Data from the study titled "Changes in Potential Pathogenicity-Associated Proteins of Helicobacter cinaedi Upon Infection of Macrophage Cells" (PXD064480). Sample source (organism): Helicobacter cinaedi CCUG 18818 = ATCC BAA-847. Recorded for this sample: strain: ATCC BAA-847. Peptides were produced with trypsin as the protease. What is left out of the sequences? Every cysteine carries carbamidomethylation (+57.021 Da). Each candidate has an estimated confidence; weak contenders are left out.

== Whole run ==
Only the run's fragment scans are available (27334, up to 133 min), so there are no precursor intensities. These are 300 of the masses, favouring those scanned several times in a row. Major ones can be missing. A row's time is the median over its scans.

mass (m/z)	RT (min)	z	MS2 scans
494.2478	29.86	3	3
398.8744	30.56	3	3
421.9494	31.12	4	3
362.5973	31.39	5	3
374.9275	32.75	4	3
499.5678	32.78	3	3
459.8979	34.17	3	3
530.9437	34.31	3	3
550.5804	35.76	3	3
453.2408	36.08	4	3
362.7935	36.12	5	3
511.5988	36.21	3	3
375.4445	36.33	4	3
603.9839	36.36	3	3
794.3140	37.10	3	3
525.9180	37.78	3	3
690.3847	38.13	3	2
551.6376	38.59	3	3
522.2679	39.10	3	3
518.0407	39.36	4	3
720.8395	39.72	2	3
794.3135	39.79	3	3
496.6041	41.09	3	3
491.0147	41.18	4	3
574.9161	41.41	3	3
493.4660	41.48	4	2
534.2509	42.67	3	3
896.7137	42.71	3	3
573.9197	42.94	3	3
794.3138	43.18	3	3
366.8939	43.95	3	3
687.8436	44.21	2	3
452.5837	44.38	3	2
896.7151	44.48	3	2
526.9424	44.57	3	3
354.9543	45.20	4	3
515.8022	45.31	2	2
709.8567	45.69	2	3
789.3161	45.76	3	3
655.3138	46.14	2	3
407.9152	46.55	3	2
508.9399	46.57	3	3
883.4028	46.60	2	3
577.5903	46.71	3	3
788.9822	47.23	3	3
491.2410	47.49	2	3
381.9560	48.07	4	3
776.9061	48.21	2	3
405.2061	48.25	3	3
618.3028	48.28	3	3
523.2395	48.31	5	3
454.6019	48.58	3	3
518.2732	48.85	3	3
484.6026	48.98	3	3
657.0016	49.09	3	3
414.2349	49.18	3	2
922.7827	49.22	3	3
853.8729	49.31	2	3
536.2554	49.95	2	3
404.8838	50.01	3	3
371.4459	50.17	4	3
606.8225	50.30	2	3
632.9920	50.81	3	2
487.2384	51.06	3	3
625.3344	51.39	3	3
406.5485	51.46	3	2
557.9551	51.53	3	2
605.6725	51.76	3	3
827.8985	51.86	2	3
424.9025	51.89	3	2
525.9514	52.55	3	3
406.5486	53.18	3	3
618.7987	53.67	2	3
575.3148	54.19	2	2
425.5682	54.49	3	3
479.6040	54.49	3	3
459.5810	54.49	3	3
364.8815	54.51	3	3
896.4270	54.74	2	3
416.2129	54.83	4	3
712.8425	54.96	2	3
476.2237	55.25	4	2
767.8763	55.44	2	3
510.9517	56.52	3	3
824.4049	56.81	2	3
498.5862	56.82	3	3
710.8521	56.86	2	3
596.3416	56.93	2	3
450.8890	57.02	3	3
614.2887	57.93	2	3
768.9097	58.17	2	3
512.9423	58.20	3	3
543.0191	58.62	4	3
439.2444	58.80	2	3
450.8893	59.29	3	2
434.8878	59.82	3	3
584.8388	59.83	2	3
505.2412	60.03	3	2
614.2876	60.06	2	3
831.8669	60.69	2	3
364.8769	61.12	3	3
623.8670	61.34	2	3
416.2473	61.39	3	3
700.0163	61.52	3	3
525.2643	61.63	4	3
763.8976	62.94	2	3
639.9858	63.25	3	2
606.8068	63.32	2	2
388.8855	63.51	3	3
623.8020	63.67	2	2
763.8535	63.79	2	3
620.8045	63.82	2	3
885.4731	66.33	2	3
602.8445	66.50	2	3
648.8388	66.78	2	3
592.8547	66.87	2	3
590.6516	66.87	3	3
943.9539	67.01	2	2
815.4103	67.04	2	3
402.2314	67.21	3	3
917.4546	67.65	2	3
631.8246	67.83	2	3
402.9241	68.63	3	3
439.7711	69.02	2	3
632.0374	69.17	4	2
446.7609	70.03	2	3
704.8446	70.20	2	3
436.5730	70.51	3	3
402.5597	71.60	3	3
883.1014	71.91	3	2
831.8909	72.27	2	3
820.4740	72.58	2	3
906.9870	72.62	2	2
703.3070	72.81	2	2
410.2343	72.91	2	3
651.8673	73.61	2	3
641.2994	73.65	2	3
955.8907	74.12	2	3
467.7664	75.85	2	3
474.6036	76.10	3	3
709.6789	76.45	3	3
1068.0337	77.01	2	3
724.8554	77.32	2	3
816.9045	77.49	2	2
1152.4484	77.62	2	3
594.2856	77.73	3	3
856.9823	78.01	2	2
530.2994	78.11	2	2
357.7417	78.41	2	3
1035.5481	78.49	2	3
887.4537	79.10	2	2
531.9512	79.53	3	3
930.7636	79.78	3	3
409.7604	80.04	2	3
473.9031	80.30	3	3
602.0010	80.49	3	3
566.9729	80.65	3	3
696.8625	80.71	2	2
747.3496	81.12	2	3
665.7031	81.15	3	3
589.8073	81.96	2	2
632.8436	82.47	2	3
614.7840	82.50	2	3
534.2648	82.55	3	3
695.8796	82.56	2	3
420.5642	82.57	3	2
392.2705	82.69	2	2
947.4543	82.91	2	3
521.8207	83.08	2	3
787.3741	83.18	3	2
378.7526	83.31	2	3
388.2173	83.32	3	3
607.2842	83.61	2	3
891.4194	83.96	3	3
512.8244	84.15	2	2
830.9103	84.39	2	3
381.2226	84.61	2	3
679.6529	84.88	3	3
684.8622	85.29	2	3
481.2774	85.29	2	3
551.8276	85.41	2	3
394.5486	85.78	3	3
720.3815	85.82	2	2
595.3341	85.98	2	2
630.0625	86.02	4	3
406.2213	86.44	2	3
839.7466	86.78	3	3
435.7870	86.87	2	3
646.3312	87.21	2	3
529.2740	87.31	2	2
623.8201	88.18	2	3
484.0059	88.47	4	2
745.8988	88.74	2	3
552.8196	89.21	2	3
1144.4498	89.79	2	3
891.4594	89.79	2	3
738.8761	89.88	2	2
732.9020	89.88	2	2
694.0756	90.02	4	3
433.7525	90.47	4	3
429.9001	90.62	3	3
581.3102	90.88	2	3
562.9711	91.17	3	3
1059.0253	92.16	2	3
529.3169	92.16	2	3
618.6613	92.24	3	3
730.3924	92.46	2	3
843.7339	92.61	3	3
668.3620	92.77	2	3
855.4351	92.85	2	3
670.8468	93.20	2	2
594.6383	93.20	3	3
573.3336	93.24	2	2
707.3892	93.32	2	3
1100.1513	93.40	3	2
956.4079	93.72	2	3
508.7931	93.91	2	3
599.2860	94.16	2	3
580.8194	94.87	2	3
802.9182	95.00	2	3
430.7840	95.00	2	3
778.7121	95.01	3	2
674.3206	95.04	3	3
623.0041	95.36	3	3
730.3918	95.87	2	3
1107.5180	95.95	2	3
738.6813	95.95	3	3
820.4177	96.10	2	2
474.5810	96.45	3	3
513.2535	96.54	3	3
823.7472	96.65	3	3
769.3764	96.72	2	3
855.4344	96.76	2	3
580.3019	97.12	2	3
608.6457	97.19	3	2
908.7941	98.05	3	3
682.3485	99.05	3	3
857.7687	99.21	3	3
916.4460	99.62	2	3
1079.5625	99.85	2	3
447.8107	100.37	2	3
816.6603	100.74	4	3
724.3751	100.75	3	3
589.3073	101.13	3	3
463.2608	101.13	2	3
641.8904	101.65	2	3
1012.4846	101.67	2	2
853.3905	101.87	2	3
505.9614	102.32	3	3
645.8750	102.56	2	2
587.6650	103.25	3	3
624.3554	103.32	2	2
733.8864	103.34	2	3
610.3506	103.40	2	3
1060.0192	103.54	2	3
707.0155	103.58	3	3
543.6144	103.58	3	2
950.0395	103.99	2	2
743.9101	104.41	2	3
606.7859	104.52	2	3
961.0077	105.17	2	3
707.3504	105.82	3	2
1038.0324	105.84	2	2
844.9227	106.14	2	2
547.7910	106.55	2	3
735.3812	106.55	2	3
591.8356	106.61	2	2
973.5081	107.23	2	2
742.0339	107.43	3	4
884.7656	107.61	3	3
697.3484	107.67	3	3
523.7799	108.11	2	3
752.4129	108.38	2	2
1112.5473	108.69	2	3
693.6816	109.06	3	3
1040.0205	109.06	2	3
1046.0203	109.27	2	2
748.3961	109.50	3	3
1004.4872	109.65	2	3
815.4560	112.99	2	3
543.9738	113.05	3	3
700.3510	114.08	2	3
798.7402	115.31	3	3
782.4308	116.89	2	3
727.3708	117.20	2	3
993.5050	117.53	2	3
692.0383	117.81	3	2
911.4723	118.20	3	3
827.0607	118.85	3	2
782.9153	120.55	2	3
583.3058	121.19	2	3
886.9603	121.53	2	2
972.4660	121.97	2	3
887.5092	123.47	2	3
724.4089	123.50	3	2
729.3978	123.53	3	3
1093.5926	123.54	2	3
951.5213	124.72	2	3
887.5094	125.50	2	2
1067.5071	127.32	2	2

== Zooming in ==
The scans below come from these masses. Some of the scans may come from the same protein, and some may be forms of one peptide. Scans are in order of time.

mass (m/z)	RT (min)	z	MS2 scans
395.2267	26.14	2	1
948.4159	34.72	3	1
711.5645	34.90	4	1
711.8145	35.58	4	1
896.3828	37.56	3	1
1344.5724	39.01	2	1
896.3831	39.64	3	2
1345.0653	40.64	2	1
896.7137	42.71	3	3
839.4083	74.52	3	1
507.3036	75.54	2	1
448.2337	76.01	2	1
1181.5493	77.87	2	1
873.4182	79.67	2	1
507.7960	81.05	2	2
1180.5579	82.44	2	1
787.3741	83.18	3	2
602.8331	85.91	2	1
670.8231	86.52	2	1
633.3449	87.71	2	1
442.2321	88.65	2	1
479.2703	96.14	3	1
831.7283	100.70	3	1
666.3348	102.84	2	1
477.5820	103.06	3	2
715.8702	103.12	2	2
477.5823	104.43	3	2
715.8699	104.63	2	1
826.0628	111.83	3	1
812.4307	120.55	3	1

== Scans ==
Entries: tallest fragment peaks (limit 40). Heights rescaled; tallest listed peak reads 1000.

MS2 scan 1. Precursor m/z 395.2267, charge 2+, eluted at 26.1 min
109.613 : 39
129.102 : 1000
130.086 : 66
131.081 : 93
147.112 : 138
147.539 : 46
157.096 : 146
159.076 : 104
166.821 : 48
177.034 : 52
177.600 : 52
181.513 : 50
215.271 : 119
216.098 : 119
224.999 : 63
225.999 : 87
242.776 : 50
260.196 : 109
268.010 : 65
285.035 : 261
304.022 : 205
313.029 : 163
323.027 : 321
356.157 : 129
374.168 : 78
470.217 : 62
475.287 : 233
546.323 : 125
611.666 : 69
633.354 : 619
Fragment annotation:
147.11: y1 +K
260.20: y2 +I
475.29: y4 +SQ
546.32: y5 +A
633.35: y6 +S
157.10: b2 +GV
130.09: y1-NH3
129.10: a2
131.08: internal SA-CO
159.08: internal SA
216.10: internal SQ
374.17: internal SASQ
Match: GVSASQIK
Match confidence: almost certain
From: Peptidoglycan-associated lipoprotein (HCBAA847_1320, A0AAI8MMZ9)

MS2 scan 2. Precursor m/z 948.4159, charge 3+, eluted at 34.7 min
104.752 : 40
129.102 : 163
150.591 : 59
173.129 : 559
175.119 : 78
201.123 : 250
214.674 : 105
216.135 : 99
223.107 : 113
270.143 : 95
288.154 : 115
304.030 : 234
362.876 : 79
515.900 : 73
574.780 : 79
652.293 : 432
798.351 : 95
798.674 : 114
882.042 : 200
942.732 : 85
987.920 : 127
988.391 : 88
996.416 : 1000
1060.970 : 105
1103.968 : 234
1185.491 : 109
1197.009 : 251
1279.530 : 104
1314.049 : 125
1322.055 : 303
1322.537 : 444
Fragment annotation:
175.12: y1 +R
652.29: y10^2
996.42: y17^2
1103.97: y19^2 +SK
1197.01: y21^2 +GE
1322.06: y23^2 +SY
201.12: b2 +TV
288.15: b3 +S
1185.49: y9-NH3
270.14: b3-H2O
173.13: a2
942.73: parent-NH3^3
216.14: internal SK
Match: TVSYGESKPACTSGDTPECNQENRR
Match confidence: highly likely
From: Peptidoglycan-associated lipoprotein (HCBAA847_1320, A0AAI8MMZ9)

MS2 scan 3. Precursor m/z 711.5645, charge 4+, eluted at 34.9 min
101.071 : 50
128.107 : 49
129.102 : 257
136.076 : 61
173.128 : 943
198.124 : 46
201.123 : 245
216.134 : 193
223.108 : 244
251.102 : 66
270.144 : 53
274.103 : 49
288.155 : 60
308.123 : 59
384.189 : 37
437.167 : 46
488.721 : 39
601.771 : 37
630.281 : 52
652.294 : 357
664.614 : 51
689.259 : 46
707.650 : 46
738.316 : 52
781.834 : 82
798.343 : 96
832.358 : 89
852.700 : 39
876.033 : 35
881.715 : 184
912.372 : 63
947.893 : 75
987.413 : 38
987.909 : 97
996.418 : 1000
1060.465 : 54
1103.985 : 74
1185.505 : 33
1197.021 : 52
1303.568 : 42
Same neutral mass as scan 2, in a different charge state and at about the same time. Shared peaks include scan 2's b2, b3, y10^2, y17^2, y19^2 and y21^2.
Fragment annotation:
488.72: y7^2
601.77: y9^2 +PE
1303.57: y10 +T
652.29: y10^2
738.32: y12^2 +GD
781.83: y13^2 +S
832.36: y14^2 +T
912.37: y15^2 +C
947.89: y16^2 +A
996.42: y17^2 +P
664.61: y17^3
1060.47: y18^2 +K
1103.99: y19^2 +S
1197.02: y21^2 +GE
798.34: y21^3
852.70: y22^3 +Y
881.72: y23^3 +S
201.12: b2 +TV
288.16: b3 +S
1185.51: y9-NH3
987.41: y17-H2O^2
987.91: y17-NH3^2
270.14: b3-H2O
173.13: a2
198.12: internal SK-H2O
216.13: internal SK
223.11: internal SY-CO
251.10: internal SY
274.10: internal GES
308.12: internal SYG
437.17: internal SYGE
101.07: Imm-Q
136.08: Imm-Y
Match: TVSYGESKPACTSGDTPECNQENRR
Match confidence: almost certain
From: Peptidoglycan-associated lipoprotein (HCBAA847_1320, A0AAI8MMZ9)

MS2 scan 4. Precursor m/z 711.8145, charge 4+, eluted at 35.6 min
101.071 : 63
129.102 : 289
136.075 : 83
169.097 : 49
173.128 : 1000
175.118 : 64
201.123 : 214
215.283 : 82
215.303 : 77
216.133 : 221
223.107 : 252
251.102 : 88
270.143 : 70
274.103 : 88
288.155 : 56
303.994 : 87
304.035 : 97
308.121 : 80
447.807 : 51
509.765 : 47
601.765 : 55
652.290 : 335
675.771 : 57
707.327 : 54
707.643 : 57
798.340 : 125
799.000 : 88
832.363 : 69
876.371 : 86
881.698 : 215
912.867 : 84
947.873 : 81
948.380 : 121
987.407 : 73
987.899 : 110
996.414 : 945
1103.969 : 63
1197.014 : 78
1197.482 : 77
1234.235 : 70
Fragment annotation:
175.12: y1 +R
601.77: y9^2
652.29: y10^2 +T
832.36: y14^2
996.41: y17^2 +PAC
1103.97: y19^2 +SK
1197.01: y21^2 +GE
798.34: y21^3
881.70: y23^3 +SY
201.12: b2 +TV
288.16: b3 +S
987.41: y17-H2O^2
987.90: y17-NH3^2
270.14: b3-H2O
173.13: a2
169.10: internal PA
216.13: internal SK
223.11: internal SY-CO
251.10: internal SY
274.10: internal GES
308.12: internal SYG
101.07: Imm-Q
136.08: Imm-Y
Match: TVSYGESKPACTSGDTPECNQENRR isolated at M+1
Match confidence: highly likely
From: Peptidoglycan-associated lipoprotein (HCBAA847_1320, A0AAI8MMZ9)

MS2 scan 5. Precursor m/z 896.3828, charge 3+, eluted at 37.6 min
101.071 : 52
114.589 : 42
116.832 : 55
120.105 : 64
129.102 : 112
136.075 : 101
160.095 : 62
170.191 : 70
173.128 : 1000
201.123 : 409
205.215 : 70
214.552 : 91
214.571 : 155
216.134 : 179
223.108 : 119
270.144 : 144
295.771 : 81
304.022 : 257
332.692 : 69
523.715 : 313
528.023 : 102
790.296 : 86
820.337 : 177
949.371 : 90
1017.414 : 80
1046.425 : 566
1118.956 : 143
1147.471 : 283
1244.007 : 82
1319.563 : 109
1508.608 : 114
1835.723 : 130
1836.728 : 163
Against scan 2, the neutral mass is about 156.10 Da lighter. Recurring here: that scan's b2. Moved by the same mass, divided by the ion's charge: scan 2's y21^2 to 1118.96 (y20^2 here), y23^2 to 1244.01 (y22^2 here).
Fragment annotation:
820.34: y6
949.37: y7 +E
1046.43: y8 +P
523.72: y8^2
1147.47: y9 +T
1835.72: y16
1118.96: y20^2
1244.01: y22^2 +SY
201.12: b2 +TV
1017.41: y18-NH3^2
270.14: b3-H2O
173.13: a2
216.13: internal SK
101.07: Imm-Q
136.08: Imm-Y
1836.73: y16 isotope
Match: TVSYGESKPACTSGDTPECNQENR
Match confidence: highly likely
From: Peptidoglycan-associated lipoprotein (HCBAA847_1320, A0AAI8MMZ9)

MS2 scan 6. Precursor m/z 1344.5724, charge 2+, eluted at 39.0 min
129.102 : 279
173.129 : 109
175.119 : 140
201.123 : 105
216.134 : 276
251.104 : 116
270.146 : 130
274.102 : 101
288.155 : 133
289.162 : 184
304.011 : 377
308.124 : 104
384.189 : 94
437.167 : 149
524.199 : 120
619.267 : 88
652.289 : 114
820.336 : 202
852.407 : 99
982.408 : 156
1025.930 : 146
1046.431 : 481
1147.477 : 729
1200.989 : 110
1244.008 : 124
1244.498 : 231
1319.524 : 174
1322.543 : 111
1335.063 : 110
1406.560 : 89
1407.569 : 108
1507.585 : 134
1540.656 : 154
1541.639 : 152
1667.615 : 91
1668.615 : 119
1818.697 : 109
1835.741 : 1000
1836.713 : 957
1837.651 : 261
Fragment annotation:
175.12: y1 +R
289.16: y2 +N
820.34: y6
1046.43: y8 +PE
1147.48: y9 +T
1319.52: y11 +GD
1406.56: y12 +S
982.41: y17^2
1025.93: y18^2 +S
1244.01: y22^2
201.12: b2 +TV
288.16: b3 +S
852.41: b8
1540.66: b15
1244.50: y10-H2O
1818.70: y16-NH3
270.15: b3-H2O
619.27: b6-H2O
173.13: a2
1335.06: parent-H2O^2
216.13: internal SK
251.10: internal SY
274.10: internal GES
308.12: internal SYG
437.17: internal SYGE
1407.57: y12 isotope
Match: TVSYGESKPACTSGDTPECNQENR isolated at M+1
Match confidence: almost certain
From: Peptidoglycan-associated lipoprotein (HCBAA847_1320, A0AAI8MMZ9)

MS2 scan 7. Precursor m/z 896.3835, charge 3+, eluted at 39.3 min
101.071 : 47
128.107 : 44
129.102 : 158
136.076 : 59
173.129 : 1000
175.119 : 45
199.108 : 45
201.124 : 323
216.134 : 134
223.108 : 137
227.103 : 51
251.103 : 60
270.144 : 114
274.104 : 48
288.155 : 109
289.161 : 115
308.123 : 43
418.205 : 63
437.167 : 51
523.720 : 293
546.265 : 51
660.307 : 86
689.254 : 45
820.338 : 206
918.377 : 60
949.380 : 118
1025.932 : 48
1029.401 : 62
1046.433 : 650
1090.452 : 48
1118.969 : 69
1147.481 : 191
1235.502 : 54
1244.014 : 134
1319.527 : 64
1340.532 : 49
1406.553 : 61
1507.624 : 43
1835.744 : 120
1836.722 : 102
The same precursor as scan 5, but 2 min later. The peaks in common include that scan's y6, y7, y8, y8^2, y9, y16, y20^2 and y22^2.
Fragment annotation:
175.12: y1 +R
289.16: y2 +N
418.21: y3 +E
546.27: y4 +Q
660.31: y5 +N
820.34: y6 +C
949.38: y7 +E
1046.43: y8 +P
523.72: y8^2
1147.48: y9 +T
1319.53: y11 +GD
1406.55: y12 +S
1507.62: y13 +T
1835.74: y16 +PAC
918.38: y16^2
1025.93: y18^2 +SK
1090.45: y19^2 +E
1118.97: y20^2 +G
1244.01: y22^2 +SY
201.12: b2 +TV
288.16: b3 +S
1029.40: y8-NH3
1235.50: y22-NH3^2
270.14: b3-H2O
173.13: a2
199.11: internal TP
216.13: internal SK
223.11: internal SY-CO
227.10: internal PE
251.10: internal SY
274.10: internal GES
308.12: internal SYG
437.17: internal SYGE
101.07: Imm-Q
136.08: Imm-Y
Match: TVSYGESKPACTSGDTPECNQENR
Match confidence: almost certain
From: Peptidoglycan-associated lipoprotein (HCBAA847_1320, A0AAI8MMZ9)

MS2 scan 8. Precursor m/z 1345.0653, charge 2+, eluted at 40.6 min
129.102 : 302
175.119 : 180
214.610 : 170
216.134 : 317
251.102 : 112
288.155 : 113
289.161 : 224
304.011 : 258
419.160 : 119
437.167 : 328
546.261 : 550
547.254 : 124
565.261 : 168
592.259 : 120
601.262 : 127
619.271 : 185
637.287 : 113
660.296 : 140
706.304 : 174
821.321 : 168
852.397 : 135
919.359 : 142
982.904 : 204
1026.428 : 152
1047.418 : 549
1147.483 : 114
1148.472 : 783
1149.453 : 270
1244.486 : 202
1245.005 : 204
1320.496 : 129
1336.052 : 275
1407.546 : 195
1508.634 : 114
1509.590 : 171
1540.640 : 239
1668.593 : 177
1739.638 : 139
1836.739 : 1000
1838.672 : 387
Fragment annotation:
175.12: y1 +R
289.16: y2 +N
546.26: y4 +QE
821.32: y6 +CN(+0.98)
1047.42: y8 +PE
1148.47: y9 +T
1320.50: y11 +GD
1407.55: y12 +S
1668.59: y14 +CT
1739.64: y15 +A
1836.74: y16 +P
982.90: y17^2 +K
1026.43: y18^2 +S
1244.49: y22^2
288.16: b3 +TVS
637.29: b6 +YGE
852.40: b8 +SK
1540.64: b15
619.27: b6-H2O
706.30: b7-H2O
1336.05: parent-NH3^2
216.13: internal SK
251.10: internal SY
437.17: internal SYGE
Match: TVSYGESKPACTSGDTPECN(+0.98)QENR isolated at M+1
Match confidence: highly likely
From: Peptidoglycan-associated lipoprotein (HCBAA847_1320, A0AAI8MMZ9)

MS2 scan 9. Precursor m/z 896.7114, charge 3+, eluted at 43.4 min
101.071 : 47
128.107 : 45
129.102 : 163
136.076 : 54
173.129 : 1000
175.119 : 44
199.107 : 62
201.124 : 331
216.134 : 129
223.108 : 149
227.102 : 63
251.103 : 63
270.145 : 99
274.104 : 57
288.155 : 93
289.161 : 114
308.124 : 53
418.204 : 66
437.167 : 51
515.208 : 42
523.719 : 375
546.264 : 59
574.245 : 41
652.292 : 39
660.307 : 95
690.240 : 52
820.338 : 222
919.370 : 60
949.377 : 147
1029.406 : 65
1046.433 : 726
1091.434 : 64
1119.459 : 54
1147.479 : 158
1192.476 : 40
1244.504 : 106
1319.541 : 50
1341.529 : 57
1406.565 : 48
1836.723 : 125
Fragment annotation: -
Match: no confident match

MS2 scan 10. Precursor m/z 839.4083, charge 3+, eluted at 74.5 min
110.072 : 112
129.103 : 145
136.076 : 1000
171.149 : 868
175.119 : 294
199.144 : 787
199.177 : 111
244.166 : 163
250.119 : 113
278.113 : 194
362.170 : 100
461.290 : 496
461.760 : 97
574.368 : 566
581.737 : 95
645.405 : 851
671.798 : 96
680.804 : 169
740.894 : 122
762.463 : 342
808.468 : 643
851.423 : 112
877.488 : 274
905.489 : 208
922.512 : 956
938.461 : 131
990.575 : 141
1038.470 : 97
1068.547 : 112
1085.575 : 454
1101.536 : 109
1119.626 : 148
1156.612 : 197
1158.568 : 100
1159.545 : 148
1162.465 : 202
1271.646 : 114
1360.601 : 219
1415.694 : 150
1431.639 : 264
Fragment annotation:
175.12: y1 +R
574.37: y5
645.41: y6 +A
808.47: y7 +Y
922.51: y8 +N
461.76: y8^2
1085.58: y9 +Y
1156.61: y10 +A
1271.65: y11 +D
1415.69: y13 +GS
1038.47: y19^2
1159.55: y21^2 +LE
199.14: b2 +VV
851.42: b8
938.46: b9 +S
1360.60: b13
680.80: b13^2
1431.64: b14 +A
905.49: y8-NH3
1068.55: y9-NH3
671.80: b13-H2O^2
171.15: a2
250.12: internal YN-CO
278.11: internal YN
110.07: Imm-H
136.08: Imm-Y
Match: VVLEGHTDSYGSDAYNYALGTKR
Match confidence: almost certain
From: Peptidoglycan-associated lipoprotein (HCBAA847_1320, A0AAI8MMZ9)

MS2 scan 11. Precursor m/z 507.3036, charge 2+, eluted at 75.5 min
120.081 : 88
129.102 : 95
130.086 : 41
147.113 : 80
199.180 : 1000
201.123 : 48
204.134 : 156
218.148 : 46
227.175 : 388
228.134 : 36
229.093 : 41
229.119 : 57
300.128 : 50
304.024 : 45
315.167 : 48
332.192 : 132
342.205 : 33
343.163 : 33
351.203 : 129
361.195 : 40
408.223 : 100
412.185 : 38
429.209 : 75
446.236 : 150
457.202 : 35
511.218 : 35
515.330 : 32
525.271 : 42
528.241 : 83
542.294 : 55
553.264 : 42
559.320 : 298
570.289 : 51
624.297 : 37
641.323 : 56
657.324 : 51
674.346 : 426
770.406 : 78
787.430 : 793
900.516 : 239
Fragment annotation:
147.11: y1 +K
218.15: y2 +A
332.19: y3 +N
446.24: y4 +N
559.32: y5 +L
674.35: y6 +D
787.43: y7 +L
900.52: y8 +L
227.18: b2 +IL
129.10: y1-H2O
130.09: y1-NH3
201.12: y2-NH3
315.17: y3-NH3
429.21: y4-NH3
542.29: y5-NH3
657.32: y6-NH3
770.41: y7-NH3
199.18: a2
228.13: internal LN
229.09: internal NN
229.12: internal LD
300.13: internal NNA
342.21: internal LLD
343.16: internal DLN
457.20: internal DLNN
Match: ILLDLNNAK
Match confidence: almost certain
From: Flagellar assembly factor FliW (fliW, A0ABN0BCH4)

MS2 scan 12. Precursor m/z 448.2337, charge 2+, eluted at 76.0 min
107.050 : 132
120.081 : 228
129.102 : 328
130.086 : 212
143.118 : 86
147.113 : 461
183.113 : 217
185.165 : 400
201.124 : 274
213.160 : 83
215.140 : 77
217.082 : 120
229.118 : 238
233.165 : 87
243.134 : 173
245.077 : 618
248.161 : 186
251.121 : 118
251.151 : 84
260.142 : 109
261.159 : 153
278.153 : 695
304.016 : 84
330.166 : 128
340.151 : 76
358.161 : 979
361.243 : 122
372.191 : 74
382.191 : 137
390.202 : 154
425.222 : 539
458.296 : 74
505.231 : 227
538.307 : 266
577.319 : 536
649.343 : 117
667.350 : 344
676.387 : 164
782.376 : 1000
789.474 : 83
Fragment annotation:
147.11: y1 +K
278.15: y2 +M
425.22: y3 +F
538.31: y4 +L
667.35: y5 +E
782.38: y6 +D
229.12: b2 +ID
358.16: b3 +E
129.10: y1-H2O
130.09: y1-NH3
260.14: y2-H2O
649.34: y5-H2O
340.15: b3-H2O
201.12: a2
330.17: a3
215.14: internal EL-CO
217.08: internal DE-CO
233.17: internal LF-CO
243.13: internal EL
245.08: internal DE
261.16: internal LF
372.19: internal ELF-H2O
390.20: internal ELF
505.23: internal DELF
120.08: Imm-F
Match: IDELFMK
Match confidence: almost certain
From: Flagellar assembly factor FliW (fliW, A0ABN0BCH4)

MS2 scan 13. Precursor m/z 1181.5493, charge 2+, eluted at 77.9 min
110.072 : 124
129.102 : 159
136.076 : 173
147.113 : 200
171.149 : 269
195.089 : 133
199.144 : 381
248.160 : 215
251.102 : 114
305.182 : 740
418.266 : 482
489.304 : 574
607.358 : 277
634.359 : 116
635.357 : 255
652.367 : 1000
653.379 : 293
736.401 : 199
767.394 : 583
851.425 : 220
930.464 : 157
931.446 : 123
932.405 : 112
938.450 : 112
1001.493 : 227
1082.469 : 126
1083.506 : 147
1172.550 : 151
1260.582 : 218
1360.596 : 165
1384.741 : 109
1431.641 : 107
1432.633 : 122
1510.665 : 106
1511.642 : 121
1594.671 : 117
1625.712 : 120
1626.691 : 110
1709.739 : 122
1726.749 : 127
Fragment annotation:
147.11: y1 +K
248.16: y2 +T
305.18: y3 +G
418.27: y4 +L
489.30: y5 +A
652.37: y6 +Y
767.39: y7 +N(+0.98)
930.46: y8 +Y
1001.49: y9 +A
1260.58: y12 +GSD
1510.67: y14 +SY
1625.71: y15 +D
1726.75: y16 +T
932.41: y17^2 +H
199.14: b2 +VV
635.36: b6
736.40: b7 +T
851.43: b8 +D
938.45: b9 +S
1360.60: b13
1431.64: b14 +A
1709.74: b16 +YN(+0.98)
129.10: y1-H2O
634.36: y6-H2O
1083.51: b10-H2O
171.15: a2
607.36: a6
1172.55: parent-NH3^2
195.09: internal GH
251.10: internal SY
110.07: Imm-H
136.08: Imm-Y
1432.63: b14 isotope
Match: VVLEGHTDSYGSDAYN(+0.98)YALGTK isolated at M+1
Match confidence: highly likely
From: Peptidoglycan-associated lipoprotein (HCBAA847_1320, A0AAI8MMZ9)

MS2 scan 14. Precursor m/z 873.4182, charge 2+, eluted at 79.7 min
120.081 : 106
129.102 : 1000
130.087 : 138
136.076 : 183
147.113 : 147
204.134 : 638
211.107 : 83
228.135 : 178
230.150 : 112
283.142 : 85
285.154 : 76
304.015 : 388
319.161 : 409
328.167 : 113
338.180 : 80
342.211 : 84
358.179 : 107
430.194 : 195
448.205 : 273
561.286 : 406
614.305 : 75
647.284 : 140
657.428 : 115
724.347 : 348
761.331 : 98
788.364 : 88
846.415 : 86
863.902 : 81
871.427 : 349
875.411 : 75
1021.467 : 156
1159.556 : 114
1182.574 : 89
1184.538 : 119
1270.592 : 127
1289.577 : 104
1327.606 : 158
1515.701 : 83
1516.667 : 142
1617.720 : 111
Fragment annotation: -
Match: no confident match

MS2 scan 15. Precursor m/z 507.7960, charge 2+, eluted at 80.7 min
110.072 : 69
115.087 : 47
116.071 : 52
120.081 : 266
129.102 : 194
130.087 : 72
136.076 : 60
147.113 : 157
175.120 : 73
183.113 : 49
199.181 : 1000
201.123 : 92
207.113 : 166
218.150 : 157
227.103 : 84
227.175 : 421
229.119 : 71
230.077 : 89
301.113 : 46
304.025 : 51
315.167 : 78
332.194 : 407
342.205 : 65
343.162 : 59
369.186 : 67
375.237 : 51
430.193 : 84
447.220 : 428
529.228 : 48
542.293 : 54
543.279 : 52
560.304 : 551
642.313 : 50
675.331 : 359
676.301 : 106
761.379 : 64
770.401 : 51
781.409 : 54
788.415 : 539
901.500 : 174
Against scan 11, the neutral mass is about 0.98 Da heavier. Recurring here: scan 11's b2, y1, y2 and y3. Moved by the same mass: that scan's y4 to 447.22, y5 to 560.30, y6 to 675.33, y7 to 788.42, y8 to 901.50.
Fragment annotation:
147.11: y1 +K
218.15: y2 +A
332.19: y3 +N
447.22: y4 +N(+0.98)
560.30: y5 +L
675.33: y6 +D
788.42: y7 +L
901.50: y8 +L
227.18: b2 +IL
129.10: y1-H2O
130.09: y1-NH3
201.12: y2-NH3
315.17: y3-NH3
430.19: y4-NH3
543.28: y5-NH3
770.40: y7-H2O
199.18: a2
229.12: internal LD
230.08: internal N(+0.98)N
301.11: internal N(+0.98)NA
342.21: internal LLD
343.16: internal LN(+0.98)N
Match: ILLDLN(+0.98)NAK
Match confidence: highly likely
Other possibilities: ILLDLNN(+0.98)AK, less likely
The doubt is over which residue is modified.
From: Flagellar assembly factor FliW (fliW, A0ABN0BCH4)

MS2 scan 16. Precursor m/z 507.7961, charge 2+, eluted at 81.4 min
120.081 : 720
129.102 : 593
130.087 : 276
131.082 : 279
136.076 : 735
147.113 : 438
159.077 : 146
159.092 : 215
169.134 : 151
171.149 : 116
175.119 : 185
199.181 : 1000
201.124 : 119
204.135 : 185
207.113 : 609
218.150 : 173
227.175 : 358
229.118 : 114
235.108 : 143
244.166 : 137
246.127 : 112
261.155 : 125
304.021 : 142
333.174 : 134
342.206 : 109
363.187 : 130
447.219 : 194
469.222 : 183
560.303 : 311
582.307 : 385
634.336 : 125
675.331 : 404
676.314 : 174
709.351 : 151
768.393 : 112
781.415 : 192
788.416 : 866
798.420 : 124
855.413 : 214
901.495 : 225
Same precursor as scan 15. A modification may sit on another residue here, which would move the fragments between the two sites. Recurring here: scan 15's b2, y1, y2, y4, y5, y6, y7 and y8.
Fragment annotation:
147.11: y1 +K
218.15: y2 +A
333.17: y3 +N(+0.98)
447.22: y4 +N
560.30: y5 +L
675.33: y6 +D
788.42: y7 +L
901.50: y8 +L
227.18: b2 +IL
129.10: y1-H2O
130.09: y1-NH3
201.12: y2-NH3
199.18: a2
229.12: internal LD
Match: ILLDLNN(+0.98)AK
Match confidence: highly likely
Other possibilities: ILLDLN(+0.98)NAK, less likely
The doubt is over which residue is modified.
From: Flagellar assembly factor FliW (fliW, A0ABN0BCH4)

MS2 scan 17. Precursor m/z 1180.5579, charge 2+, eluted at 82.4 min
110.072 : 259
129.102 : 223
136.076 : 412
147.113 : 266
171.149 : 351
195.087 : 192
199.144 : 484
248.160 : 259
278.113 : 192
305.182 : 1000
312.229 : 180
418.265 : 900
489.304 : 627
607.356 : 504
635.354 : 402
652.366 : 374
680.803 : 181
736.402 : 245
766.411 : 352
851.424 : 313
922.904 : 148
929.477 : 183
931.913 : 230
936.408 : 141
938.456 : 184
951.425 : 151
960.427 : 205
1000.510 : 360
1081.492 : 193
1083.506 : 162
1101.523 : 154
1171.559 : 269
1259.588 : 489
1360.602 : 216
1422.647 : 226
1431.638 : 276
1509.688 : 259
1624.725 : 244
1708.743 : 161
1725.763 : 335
Compared with scan 10, this peptide measures about 156.10 Da lighter. Shared peaks include that scan's b2, b8, b9, b13, b13^2 and b14. Moved by the same mass: that scan's y5 to 418.27 (y4 here), y6 to 489.30 (y5 here), y7 to 652.37 (y6 here), y8 to 766.41 (y7 here), y9 to 929.48 (y8 here).
Fragment annotation:
147.11: y1 +K
248.16: y2 +T
305.18: y3 +G
418.27: y4 +L
489.30: y5 +A
652.37: y6 +Y
766.41: y7 +N
929.48: y8 +Y
1000.51: y9 +A
1259.59: y12 +GSD
1422.65: y13 +Y
1509.69: y14 +S
1624.73: y15 +D
1725.76: y16 +T
931.91: y17^2 +H
960.43: y18^2 +G
1081.49: y20^2 +LE
199.14: b2 +VV
312.23: b3 +L
635.35: b6 +EGH
736.40: b7 +T
851.42: b8 +D
938.46: b9 +S
1101.52: b10 +Y
1360.60: b13 +GSD
680.80: b13^2
1431.64: b14 +A
1708.74: b16 +YN
936.41: b17^2 +Y
129.10: y1-H2O
922.90: y17-H2O^2
951.43: y18-H2O^2
1083.51: b10-H2O
171.15: a2
607.36: a6
1171.56: parent-H2O^2
195.09: internal GH
278.11: internal YN
110.07: Imm-H
136.08: Imm-Y
Match: VVLEGHTDSYGSDAYNYALGTK
Match confidence: almost certain
From: Peptidoglycan-associated lipoprotein (HCBAA847_1320, A0AAI8MMZ9)

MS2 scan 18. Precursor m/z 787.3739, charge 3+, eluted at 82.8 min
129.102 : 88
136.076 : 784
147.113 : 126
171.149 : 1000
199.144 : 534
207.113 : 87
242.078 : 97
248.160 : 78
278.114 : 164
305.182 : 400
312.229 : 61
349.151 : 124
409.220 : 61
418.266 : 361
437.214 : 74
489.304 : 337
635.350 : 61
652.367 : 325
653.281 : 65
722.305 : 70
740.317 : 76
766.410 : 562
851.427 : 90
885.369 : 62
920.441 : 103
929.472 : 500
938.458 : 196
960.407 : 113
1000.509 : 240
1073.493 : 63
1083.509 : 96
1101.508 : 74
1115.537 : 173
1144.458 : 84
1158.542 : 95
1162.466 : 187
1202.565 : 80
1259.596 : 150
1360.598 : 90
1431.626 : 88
The same neutral mass as scan 17, at another charge and at about the same time. Recurring here: that scan's y3, y4, y5, y6, y7, y8, y9 and y12.
Fragment annotation:
147.11: y1 +K
248.16: y2 +T
305.18: y3 +G
418.27: y4 +L
489.30: y5 +A
652.37: y6 +Y
766.41: y7 +N
929.47: y8 +Y
1000.51: y9 +A
1115.54: y10 +D
1202.57: y11 +S
1259.60: y12 +G
199.14: b2 +VV
312.23: b3 +L
635.35: b6 +EGH
851.43: b8 +TD
938.46: b9 +S
1158.54: b11 +YG
1360.60: b13 +SD
1431.63: b14 +A
129.10: y1-H2O
920.44: b9-H2O
1083.51: b10-H2O
171.15: a2
278.11: internal YN
349.15: internal AYN
437.21: internal LEGH
136.08: Imm-Y
Match: VVLEGHTDSYGSDAYNYALGTK
Match confidence: almost certain
From: Peptidoglycan-associated lipoprotein (HCBAA847_1320, A0AAI8MMZ9)

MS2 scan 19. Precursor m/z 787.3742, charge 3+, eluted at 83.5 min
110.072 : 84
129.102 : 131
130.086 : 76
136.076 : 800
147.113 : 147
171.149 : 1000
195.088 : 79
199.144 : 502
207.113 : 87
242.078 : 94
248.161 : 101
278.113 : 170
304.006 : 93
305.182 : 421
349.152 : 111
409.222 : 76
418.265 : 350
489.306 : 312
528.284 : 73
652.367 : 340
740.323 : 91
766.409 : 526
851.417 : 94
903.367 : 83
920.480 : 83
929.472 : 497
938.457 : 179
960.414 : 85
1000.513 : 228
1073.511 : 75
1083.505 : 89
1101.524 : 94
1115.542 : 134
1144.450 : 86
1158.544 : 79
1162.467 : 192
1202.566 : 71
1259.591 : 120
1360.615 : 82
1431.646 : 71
The same neutral mass as scan 17, in a different charge state. Shared peaks include that scan's y4, y5, y6, y7, y8, y9, y12 and y18^2.
Fragment annotation:
147.11: y1 +K
248.16: y2 +T
305.18: y3 +G
418.27: y4 +L
489.31: y5 +A
652.37: y6 +Y
766.41: y7 +N
929.47: y8 +Y
1000.51: y9 +A
1115.54: y10 +D
1202.57: y11 +S
1259.59: y12 +G
960.41: y18^2
199.14: b2 +VV
851.42: b8
938.46: b9 +S
1101.52: b10 +Y
1158.54: b11 +G
1360.62: b13 +SD
1431.65: b14 +A
129.10: y1-H2O
130.09: y1-NH3
1083.51: b10-H2O
171.15: a2
195.09: internal GH
278.11: internal YN
349.15: internal AYN
110.07: Imm-H
136.08: Imm-Y
Match: VVLEGHTDSYGSDAYNYALGTK
Match confidence: almost certain
From: Peptidoglycan-associated lipoprotein (HCBAA847_1320, A0AAI8MMZ9)

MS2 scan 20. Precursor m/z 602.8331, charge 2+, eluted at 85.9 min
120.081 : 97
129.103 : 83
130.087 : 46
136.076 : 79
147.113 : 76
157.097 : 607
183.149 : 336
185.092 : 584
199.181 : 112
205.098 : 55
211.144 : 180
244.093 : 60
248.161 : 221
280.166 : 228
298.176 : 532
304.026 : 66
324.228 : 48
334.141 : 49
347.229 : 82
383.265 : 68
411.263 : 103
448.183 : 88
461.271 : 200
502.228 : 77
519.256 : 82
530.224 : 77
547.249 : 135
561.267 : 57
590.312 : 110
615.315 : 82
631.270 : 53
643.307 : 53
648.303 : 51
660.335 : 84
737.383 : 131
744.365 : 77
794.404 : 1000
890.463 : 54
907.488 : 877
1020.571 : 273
Fragment annotation:
147.11: y1 +K
248.16: y2 +T
347.23: y3 +V
461.27: y4 +N
590.31: y5 +E
737.38: y6 +F
794.40: y7 +G
907.49: y8 +L
1020.57: y9 +I
185.09: b2 +SP
298.18: b3 +I
411.26: b4 +L
129.10: y1-H2O
130.09: y1-NH3
890.46: y8-NH3
280.17: b3-H2O
157.10: a2
383.27: a4
183.15: internal PI-CO
205.10: internal GF
211.14: internal PI
244.09: internal EN
324.23: internal PIL
334.14: internal GFE
448.18: internal GFEN
120.08: Imm-F
Match: SPILGFENVTK
Match confidence: almost certain
From: Flagellar assembly factor FliW (fliW, A0ABN0BCH4)

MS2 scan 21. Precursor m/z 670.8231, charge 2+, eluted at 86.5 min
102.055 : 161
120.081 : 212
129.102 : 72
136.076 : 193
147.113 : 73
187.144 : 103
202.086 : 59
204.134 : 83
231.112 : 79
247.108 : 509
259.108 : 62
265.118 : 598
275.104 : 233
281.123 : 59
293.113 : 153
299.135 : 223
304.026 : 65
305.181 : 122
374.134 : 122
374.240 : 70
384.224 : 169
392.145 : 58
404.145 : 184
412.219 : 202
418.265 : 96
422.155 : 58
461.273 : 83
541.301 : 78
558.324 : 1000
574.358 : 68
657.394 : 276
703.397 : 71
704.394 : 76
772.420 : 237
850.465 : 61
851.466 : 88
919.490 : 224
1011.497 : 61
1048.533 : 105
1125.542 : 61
Fragment annotation:
147.11: y1 +K
374.24: y3 +NI
461.27: y4 +S
558.32: y5 +P
657.39: y6 +V
772.42: y7 +D
919.49: y8 +F
1048.53: y9 +E
293.11: b2 +EY
422.16: b3 +E
129.10: y1-H2O
541.30: y5-NH3
275.10: b2-H2O
404.15: b3-H2O
102.06: a1
265.12: a2
281.12: internal PSN-H2O
299.14: internal PSN
374.13: internal EFD-H2O
392.15: internal EFD
412.22: internal PSNI
120.08: Imm-F
136.08: Imm-Y
Match: EYEFDVPSNIK
Match confidence: almost certain
From: Flagellar assembly factor FliW (fliW, A0ABN0BCH4)
Likely also present: LTNCFEGVLTGK (2+, m/z 669.84): y2 204.13, y3 305.18, y4 418.27, y6 574.36, y7 703.40, y8 850.47

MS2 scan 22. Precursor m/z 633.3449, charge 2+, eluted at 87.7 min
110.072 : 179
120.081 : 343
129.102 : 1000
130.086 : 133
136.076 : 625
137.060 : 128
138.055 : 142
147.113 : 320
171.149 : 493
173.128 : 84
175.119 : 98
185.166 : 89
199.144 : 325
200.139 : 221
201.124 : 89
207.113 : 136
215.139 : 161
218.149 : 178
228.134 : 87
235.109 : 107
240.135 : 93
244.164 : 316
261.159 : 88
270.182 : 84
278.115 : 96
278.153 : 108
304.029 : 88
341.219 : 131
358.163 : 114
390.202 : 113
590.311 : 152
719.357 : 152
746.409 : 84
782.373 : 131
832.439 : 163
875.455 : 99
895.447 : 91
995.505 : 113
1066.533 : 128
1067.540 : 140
Against scan 12, this peptide measures about 370.22 Da heavier. Recurring here: that scan's y1, y2 and y6.
Fragment annotation:
147.11: y1 +K
278.15: y2 +M
782.37: y6
895.45: y7 +I
129.10: y1-H2O
130.09: y1-NH3
215.14: a2
120.08: Imm-F
Match: LEKIDELFMK
Match confidence: highly likely
From: Flagellar assembly factor FliW (fliW, A0ABN0BCH4)
Likely also present: VVAYLESIGDAK (2+, m/z 632.84): b2 199.14, y2 218.15, b3 270.18, y4 390.20, y6 590.31, y7 719.36, y8 832.44, y9 995.51

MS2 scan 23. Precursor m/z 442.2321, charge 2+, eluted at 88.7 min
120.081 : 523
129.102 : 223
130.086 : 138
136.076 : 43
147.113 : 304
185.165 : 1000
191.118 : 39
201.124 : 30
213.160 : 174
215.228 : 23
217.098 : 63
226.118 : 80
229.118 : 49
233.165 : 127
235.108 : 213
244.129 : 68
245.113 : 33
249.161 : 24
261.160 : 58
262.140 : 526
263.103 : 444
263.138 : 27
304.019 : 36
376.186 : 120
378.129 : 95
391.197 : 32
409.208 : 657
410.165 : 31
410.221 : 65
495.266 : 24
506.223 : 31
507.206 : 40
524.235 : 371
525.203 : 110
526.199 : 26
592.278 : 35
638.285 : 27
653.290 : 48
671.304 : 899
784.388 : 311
Fragment annotation:
147.11: y1 +K
262.14: y2 +D
409.21: y3 +F
524.24: y4 +D
671.30: y5 +F
784.39: y6 +L
213.16: b2 +VL
129.10: y1-H2O
130.09: y1-NH3
244.13: y2-H2O
245.11: y2-NH3
391.20: y3-H2O
506.22: y4-H2O
507.21: y4-NH3
653.29: y5-H2O
185.17: a2
233.17: internal LF-CO
235.11: internal FD-CO
261.16: internal LF
263.10: internal FD
376.19: internal LFD
378.13: internal DFD
120.08: Imm-F
Match: VLFDFDK
Match confidence: almost certain
From: Peptidoglycan-associated lipoprotein (HCBAA847_1320, A0AAI8MMZ9)

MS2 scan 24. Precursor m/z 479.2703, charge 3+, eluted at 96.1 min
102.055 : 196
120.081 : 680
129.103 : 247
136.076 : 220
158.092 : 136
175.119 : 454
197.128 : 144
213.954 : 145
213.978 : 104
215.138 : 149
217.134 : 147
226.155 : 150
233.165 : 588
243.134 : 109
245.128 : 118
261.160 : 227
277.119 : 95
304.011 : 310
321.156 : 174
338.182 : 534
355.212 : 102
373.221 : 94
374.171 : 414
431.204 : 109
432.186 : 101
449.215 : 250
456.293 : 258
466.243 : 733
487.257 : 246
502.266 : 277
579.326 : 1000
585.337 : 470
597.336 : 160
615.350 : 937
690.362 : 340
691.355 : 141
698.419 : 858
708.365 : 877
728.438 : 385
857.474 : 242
Fragment annotation:
175.12: y1 +R
338.18: y2 +Y
466.24: y3 +Q
579.33: y4 +L
708.37: y5 +E
226.16: b2 +KP
373.22: b3 +F
502.27: b4 +E
615.35: b5 +L
728.44: b6 +L
857.47: b7 +E
158.09: y1-NH3
321.16: y2-NH3
449.22: y3-NH3
690.36: y5-H2O
355.21: b3-H2O
597.34: b5-H2O
215.14: internal EL-CO
217.13: internal PF-CO
243.13: internal EL
245.13: internal PF
277.12: internal FE
374.17: internal PFE
487.26: internal PFEL
102.06: Imm-E
120.08: Imm-F
136.08: Imm-Y
Match: KPFELLELQYR
Match confidence: almost certain
From: Response regulator receiver domain protein (HCBAA847_1130, A0AAI8QGW0)

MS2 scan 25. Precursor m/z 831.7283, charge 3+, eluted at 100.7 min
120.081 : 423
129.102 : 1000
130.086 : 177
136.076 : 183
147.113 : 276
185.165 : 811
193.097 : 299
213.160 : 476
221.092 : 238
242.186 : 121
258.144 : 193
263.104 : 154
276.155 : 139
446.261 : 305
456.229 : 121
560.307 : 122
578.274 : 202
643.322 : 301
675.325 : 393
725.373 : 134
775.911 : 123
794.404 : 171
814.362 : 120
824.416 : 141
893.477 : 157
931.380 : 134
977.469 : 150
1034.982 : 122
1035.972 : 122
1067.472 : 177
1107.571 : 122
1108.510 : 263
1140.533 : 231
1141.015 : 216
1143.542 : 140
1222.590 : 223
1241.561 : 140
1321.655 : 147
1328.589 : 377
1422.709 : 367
Fragment annotation:
147.11: y1 +K
276.16: y2 +E
446.26: y4 +GL
675.33: y11^2
814.36: y13^2 +YD
213.16: b2 +VL
1143.54: b9
129.10: y1-H2O
130.09: y1-NH3
258.14: y2-H2O
643.32: y11-CH4SO^2
185.17: a2
120.08: Imm-F
136.08: Imm-Y
Match: VLFDFDKYDIRQDM(+15.99)EDGLEK isolated at M+1
Match confidence: highly likely
From: Peptidoglycan-associated lipoprotein (HCBAA847_1320, A0AAI8MMZ9)

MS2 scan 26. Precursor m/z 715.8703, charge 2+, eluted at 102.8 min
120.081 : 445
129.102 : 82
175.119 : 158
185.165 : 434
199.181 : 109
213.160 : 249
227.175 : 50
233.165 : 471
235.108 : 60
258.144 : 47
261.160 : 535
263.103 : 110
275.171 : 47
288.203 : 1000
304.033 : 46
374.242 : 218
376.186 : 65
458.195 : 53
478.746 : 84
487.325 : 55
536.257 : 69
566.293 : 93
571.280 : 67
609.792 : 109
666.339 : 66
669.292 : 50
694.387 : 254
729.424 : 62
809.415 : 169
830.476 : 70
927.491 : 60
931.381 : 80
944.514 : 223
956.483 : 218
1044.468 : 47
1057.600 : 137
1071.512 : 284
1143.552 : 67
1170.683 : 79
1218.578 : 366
Relative to scan 23, this peptide measures about 547.28 Da heavier. Recurring here: scan 23's b2. Moved by the same mass: that scan's y1 to 694.39 (y5 here), y2 to 809.42 (y6 here), y3 to 956.48 (y7 here), y4 to 1071.51 (y8 here), y5 to 1218.58 (y9 here).
Fragment annotation:
175.12: y1 +R
288.20: y2 +I
566.29: y4 +YD
694.39: y5 +K
809.42: y6 +D
956.48: y7 +F
478.75: y7^2
1071.51: y8 +D
536.26: y8^2
1218.58: y9 +F
609.79: y9^2
666.34: y10^2 +L
213.16: b2 +VL
185.17: a2
233.17: internal LF-CO
235.11: internal FD-CO
261.16: internal LF
263.10: internal FD
376.19: internal LFD
120.08: Imm-F
Match: VLFDFDKYDIR
Match confidence: almost certain
From: Peptidoglycan-associated lipoprotein (HCBAA847_1320, A0AAI8MMZ9)

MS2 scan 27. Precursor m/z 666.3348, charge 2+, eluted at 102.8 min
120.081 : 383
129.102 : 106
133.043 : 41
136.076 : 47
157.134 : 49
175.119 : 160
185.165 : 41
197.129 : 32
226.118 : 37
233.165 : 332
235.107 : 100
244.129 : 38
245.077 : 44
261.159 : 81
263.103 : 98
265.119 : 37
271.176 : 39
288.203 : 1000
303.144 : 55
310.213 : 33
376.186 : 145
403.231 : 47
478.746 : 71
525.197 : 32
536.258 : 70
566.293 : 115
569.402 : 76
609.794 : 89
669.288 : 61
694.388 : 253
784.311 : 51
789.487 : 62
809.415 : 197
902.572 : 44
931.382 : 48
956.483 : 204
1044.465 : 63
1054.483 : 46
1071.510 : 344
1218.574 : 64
Compared with scan 26, this peptide measures about 99.07 Da lighter. Shared peaks include scan 26's y5, y6, y7, y7^2, y8, y8^2, y9 and y9^2.
Fragment annotation:
175.12: y1 +R
288.20: y2 +I
403.23: y3 +D
566.29: y4 +Y
694.39: y5 +K
809.42: y6 +D
956.48: y7 +F
478.75: y7^2
1071.51: y8 +D
536.26: y8^2
1218.57: y9 +F
609.79: y9^2
261.16: b2 +LF
376.19: b3 +D
1044.47: b8
271.18: y2-NH3
1054.48: y8-NH3
233.17: a2
235.11: internal FD-CO
244.13: internal DK
263.10: internal FD
525.20: internal FDFD
120.08: Imm-F
136.08: Imm-Y
Match: LFDFDKYDIR
Match confidence: almost certain
From: Peptidoglycan-associated lipoprotein (HCBAA847_1320, A0AAI8MMZ9)

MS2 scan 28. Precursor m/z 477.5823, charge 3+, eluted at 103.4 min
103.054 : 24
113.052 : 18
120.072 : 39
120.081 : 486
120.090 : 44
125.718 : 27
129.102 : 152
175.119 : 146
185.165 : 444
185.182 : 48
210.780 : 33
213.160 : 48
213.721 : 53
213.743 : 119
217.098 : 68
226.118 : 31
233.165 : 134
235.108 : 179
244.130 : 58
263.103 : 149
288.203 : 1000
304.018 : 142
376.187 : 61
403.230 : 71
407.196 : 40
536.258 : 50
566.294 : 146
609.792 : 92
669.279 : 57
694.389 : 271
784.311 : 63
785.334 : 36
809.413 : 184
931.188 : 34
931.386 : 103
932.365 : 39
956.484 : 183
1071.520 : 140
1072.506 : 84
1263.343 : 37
Same neutral mass as scan 26, at another charge. Recurring here: that scan's y2, y4, y5, y6, y7, y8, y8^2 and y9^2.
Fragment annotation:
175.12: y1 +R
288.20: y2 +I
403.23: y3 +D
566.29: y4 +Y
694.39: y5 +K
809.41: y6 +D
956.48: y7 +F
1071.52: y8 +D
536.26: y8^2
609.79: y9^2 +F
213.16: b2 +VL
185.17: a2
235.11: internal FD-CO
244.13: internal DK
263.10: internal FD
376.19: internal LFD
407.20: internal DKY
120.08: Imm-F
Match: VLFDFDKYDIR
Match confidence: almost certain
From: Peptidoglycan-associated lipoprotein (HCBAA847_1320, A0AAI8MMZ9)

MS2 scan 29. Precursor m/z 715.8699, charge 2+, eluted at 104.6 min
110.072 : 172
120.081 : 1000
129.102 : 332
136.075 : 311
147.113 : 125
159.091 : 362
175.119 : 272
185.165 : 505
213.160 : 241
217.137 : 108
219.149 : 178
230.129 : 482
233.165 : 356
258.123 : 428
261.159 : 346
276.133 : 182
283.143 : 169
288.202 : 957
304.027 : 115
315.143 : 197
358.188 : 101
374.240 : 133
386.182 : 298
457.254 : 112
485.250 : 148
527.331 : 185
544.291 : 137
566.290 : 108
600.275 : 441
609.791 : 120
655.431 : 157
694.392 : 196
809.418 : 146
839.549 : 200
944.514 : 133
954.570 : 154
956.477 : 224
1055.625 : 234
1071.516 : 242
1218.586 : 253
The same neutral mass as scan 28, at another charge. Recurring here: scan 28's y1, y2, y4, y5, y6, y7, y8 and y9^2.
Fragment annotation:
175.12: y1 +R
288.20: y2 +I
566.29: y4 +YD
694.39: y5 +K
809.42: y6 +D
956.48: y7 +F
1071.52: y8 +D
1218.59: y9 +F
609.79: y9^2
213.16: b2 +VL
457.25: b4-H2O
185.17: a2
233.17: internal LF-CO
261.16: internal LF
120.08: Imm-F
136.08: Imm-Y
Match: VLFDFDKYDIR
Match confidence: almost certain
From: Peptidoglycan-associated lipoprotein (HCBAA847_1320, A0AAI8MMZ9)

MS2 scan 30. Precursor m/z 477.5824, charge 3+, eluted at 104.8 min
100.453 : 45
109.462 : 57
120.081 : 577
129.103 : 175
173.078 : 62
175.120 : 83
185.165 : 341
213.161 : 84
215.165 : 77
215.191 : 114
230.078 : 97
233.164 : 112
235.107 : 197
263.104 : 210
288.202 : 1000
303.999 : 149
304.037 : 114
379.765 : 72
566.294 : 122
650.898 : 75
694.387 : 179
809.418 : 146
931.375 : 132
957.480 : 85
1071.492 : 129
The same neutral mass as scan 29, in a different charge state and at about the same time. The peaks in common include that scan's b2, y1, y2, y4, y5, y6 and y8.
Fragment annotation:
175.12: y1 +R
288.20: y2 +I
566.29: y4 +YD
694.39: y5 +K
809.42: y6 +D
1071.49: y8 +DF
213.16: b2 +VL
185.17: a2
235.11: internal FD-CO
263.10: internal FD
120.08: Imm-F
Match: VLFDFDKYDIR
Match confidence: almost certain
From: Peptidoglycan-associated lipoprotein (HCBAA847_1320, A0AAI8MMZ9)

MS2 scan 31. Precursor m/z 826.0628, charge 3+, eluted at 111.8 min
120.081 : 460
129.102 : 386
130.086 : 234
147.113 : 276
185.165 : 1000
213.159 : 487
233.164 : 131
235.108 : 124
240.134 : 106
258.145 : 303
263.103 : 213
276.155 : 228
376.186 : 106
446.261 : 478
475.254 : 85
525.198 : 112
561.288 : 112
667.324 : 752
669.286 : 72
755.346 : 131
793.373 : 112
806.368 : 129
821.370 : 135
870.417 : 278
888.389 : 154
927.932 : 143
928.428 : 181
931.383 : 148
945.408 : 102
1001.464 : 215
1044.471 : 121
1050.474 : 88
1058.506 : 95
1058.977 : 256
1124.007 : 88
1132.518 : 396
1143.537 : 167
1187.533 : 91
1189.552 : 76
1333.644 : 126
Relative to scan 26, the neutral mass is about 1045.44 Da heavier. The peaks in common include that scan's b2. Moved by the same mass, divided by the ion's charge: scan 26's y2 to 1333.64 (y11 here), y7^2 to 1001.46 (y16^2 here), y8^2 to 1058.98 (y17^2 here), y9^2 to 1132.52 (y18^2 here).
Fragment annotation:
147.11: y1 +K
276.16: y2 +E
446.26: y4 +GL
561.29: y5 +D
821.37: y7 +ME
1333.64: y11
667.32: y11^2
806.37: y13^2 +YD
870.42: y14^2 +K
927.93: y15^2 +D
1001.46: y16^2 +F
1058.98: y17^2 +D
1132.52: y18^2 +F
755.35: y18^3
213.16: b2 +VL
475.25: b4 +FD
1143.54: b9
1044.47: b17^2
129.10: y1-H2O
130.09: y1-NH3
258.15: y2-H2O
1050.47: y17-NH3^2
1124.01: y18-NH3^2
185.17: a2
235.11: internal FD-CO
263.10: internal FD
376.19: internal LFD
525.20: internal FDFD
120.08: Imm-F
928.43: y15^2 isotope
Match: VLFDFDKYDIRQDMEDGLEK
Match confidence: almost certain
From: Peptidoglycan-associated lipoprotein (HCBAA847_1320, A0AAI8MMZ9)

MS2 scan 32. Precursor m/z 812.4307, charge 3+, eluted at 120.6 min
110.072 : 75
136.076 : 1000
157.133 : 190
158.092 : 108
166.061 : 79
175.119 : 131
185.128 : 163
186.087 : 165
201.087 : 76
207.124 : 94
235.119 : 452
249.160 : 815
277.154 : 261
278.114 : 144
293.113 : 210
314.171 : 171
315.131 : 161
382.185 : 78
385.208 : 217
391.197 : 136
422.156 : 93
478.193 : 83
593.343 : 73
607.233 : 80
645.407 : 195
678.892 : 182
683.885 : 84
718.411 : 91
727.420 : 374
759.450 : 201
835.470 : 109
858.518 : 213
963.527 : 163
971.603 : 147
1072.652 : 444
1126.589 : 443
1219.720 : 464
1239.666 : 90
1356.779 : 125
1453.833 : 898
Fragment annotation:
175.12: y1 +R
645.41: y5
759.45: y6 +N
858.52: y7 +V
971.60: y8 +L
1072.65: y9 +T
1219.72: y10 +F
1356.78: y11 +H
678.89: y11^2
1453.83: y12 +P
727.42: y12^2
277.15: b2 +LY
391.20: b3 +N
158.09: y1-NH3
718.41: y12-H2O^2
249.16: a2
186.09: internal NA
201.09: internal AE
207.12: internal PH-CO
235.12: internal PH
278.11: internal YN
293.11: internal EY
315.13: internal NAE
382.19: internal PHF
422.16: internal EYE
478.19: internal YNAE
110.07: Imm-H
136.08: Imm-Y
Match: LYNAEYEVPHFTLVNPFLLR
Match confidence: almost certain
From: Flagellar assembly factor FliW (fliW, A0ABN0BCH4)

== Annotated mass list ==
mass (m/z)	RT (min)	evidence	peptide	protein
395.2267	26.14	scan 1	GVSASQIK	Peptidoglycan-associated lipoprotein (A0AAI8MMZ9)
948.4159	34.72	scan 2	TVSYGESKPACTSGDTPECNQENRR	Peptidoglycan-associated lipoprotein (A0AAI8MMZ9)
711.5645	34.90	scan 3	TVSYGESKPACTSGDTPECNQENRR	Peptidoglycan-associated lipoprotein (A0AAI8MMZ9)
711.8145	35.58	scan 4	TVSYGESKPACTSGDTPECNQENRR isolated at M+1	Peptidoglycan-associated lipoprotein (A0AAI8MMZ9)
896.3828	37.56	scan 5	TVSYGESKPACTSGDTPECNQENR	Peptidoglycan-associated lipoprotein (A0AAI8MMZ9)
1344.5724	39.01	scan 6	TVSYGESKPACTSGDTPECNQENR isolated at M+1	Peptidoglycan-associated lipoprotein (A0AAI8MMZ9)
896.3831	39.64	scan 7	TVSYGESKPACTSGDTPECNQENR	Peptidoglycan-associated lipoprotein (A0AAI8MMZ9)
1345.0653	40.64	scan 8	TVSYGESKPACTSGDTPECN(+0.98)QENR isolated at M+1	Peptidoglycan-associated lipoprotein (A0AAI8MMZ9)
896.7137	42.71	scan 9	unknown	-
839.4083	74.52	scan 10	VVLEGHTDSYGSDAYNYALGTKR	Peptidoglycan-associated lipoprotein (A0AAI8MMZ9)
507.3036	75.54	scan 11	ILLDLNNAK	fliW
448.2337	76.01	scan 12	IDELFMK	fliW
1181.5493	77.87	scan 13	VVLEGHTDSYGSDAYN(+0.98)YALGTK isolated at M+1	Peptidoglycan-associated lipoprotein (A0AAI8MMZ9)
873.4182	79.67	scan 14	unknown	-
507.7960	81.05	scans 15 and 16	ILLDLNN(+0.98)AK (site uncertain)	fliW
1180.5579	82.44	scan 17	VVLEGHTDSYGSDAYNYALGTK	Peptidoglycan-associated lipoprotein (A0AAI8MMZ9)
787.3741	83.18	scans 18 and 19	VVLEGHTDSYGSDAYNYALGTK	Peptidoglycan-associated lipoprotein (A0AAI8MMZ9)
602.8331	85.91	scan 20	SPILGFENVTK	fliW
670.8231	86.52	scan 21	EYEFDVPSNIK	fliW
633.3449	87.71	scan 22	LEKIDELFMK	fliW
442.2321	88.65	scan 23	VLFDFDK	Peptidoglycan-associated lipoprotein (A0AAI8MMZ9)
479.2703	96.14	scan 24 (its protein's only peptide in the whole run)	KPFELLELQYR	Response regulator receiver domain protein (A0AAI8QGW0) (rests on one peptide)
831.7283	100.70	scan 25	VLFDFDKYDIRQDM(+15.99)EDGLEK isolated at M+1	Peptidoglycan-associated lipoprotein (A0AAI8MMZ9)
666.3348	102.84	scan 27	LFDFDKYDIR	Peptidoglycan-associated lipoprotein (A0AAI8MMZ9)
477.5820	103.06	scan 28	VLFDFDKYDIR	Peptidoglycan-associated lipoprotein (A0AAI8MMZ9)
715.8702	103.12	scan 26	VLFDFDKYDIR	Peptidoglycan-associated lipoprotein (A0AAI8MMZ9)
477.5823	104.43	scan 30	VLFDFDKYDIR	Peptidoglycan-associated lipoprotein (A0AAI8MMZ9)
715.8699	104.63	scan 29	VLFDFDKYDIR	Peptidoglycan-associated lipoprotein (A0AAI8MMZ9)
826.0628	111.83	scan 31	VLFDFDKYDIRQDMEDGLEK	Peptidoglycan-associated lipoprotein (A0AAI8MMZ9)
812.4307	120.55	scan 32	LYNAEYEVPHFTLVNPFLLR	fliW

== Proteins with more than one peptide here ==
- Scans 1, 2, 3, 4, 5, 6, 7, 8, 10, 13, 17, 18, 19, 23, 25, 26, 27, 28, 29, 30 and 31: 9 peptides of Peptidoglycan-associated lipoprotein (HCBAA847_1320, A0AAI8MMZ9). These scans cover residues 53-72, 84-106 and 118-150 of its 157 residues.
- Scans 11, 12, 15, 16, 20, 21, 22 and 32: 6 peptides of Flagellar assembly factor FliW (fliW, A0ABN0BCH4). These scans cover residues 8-18 and 21-70 of its 144 residues.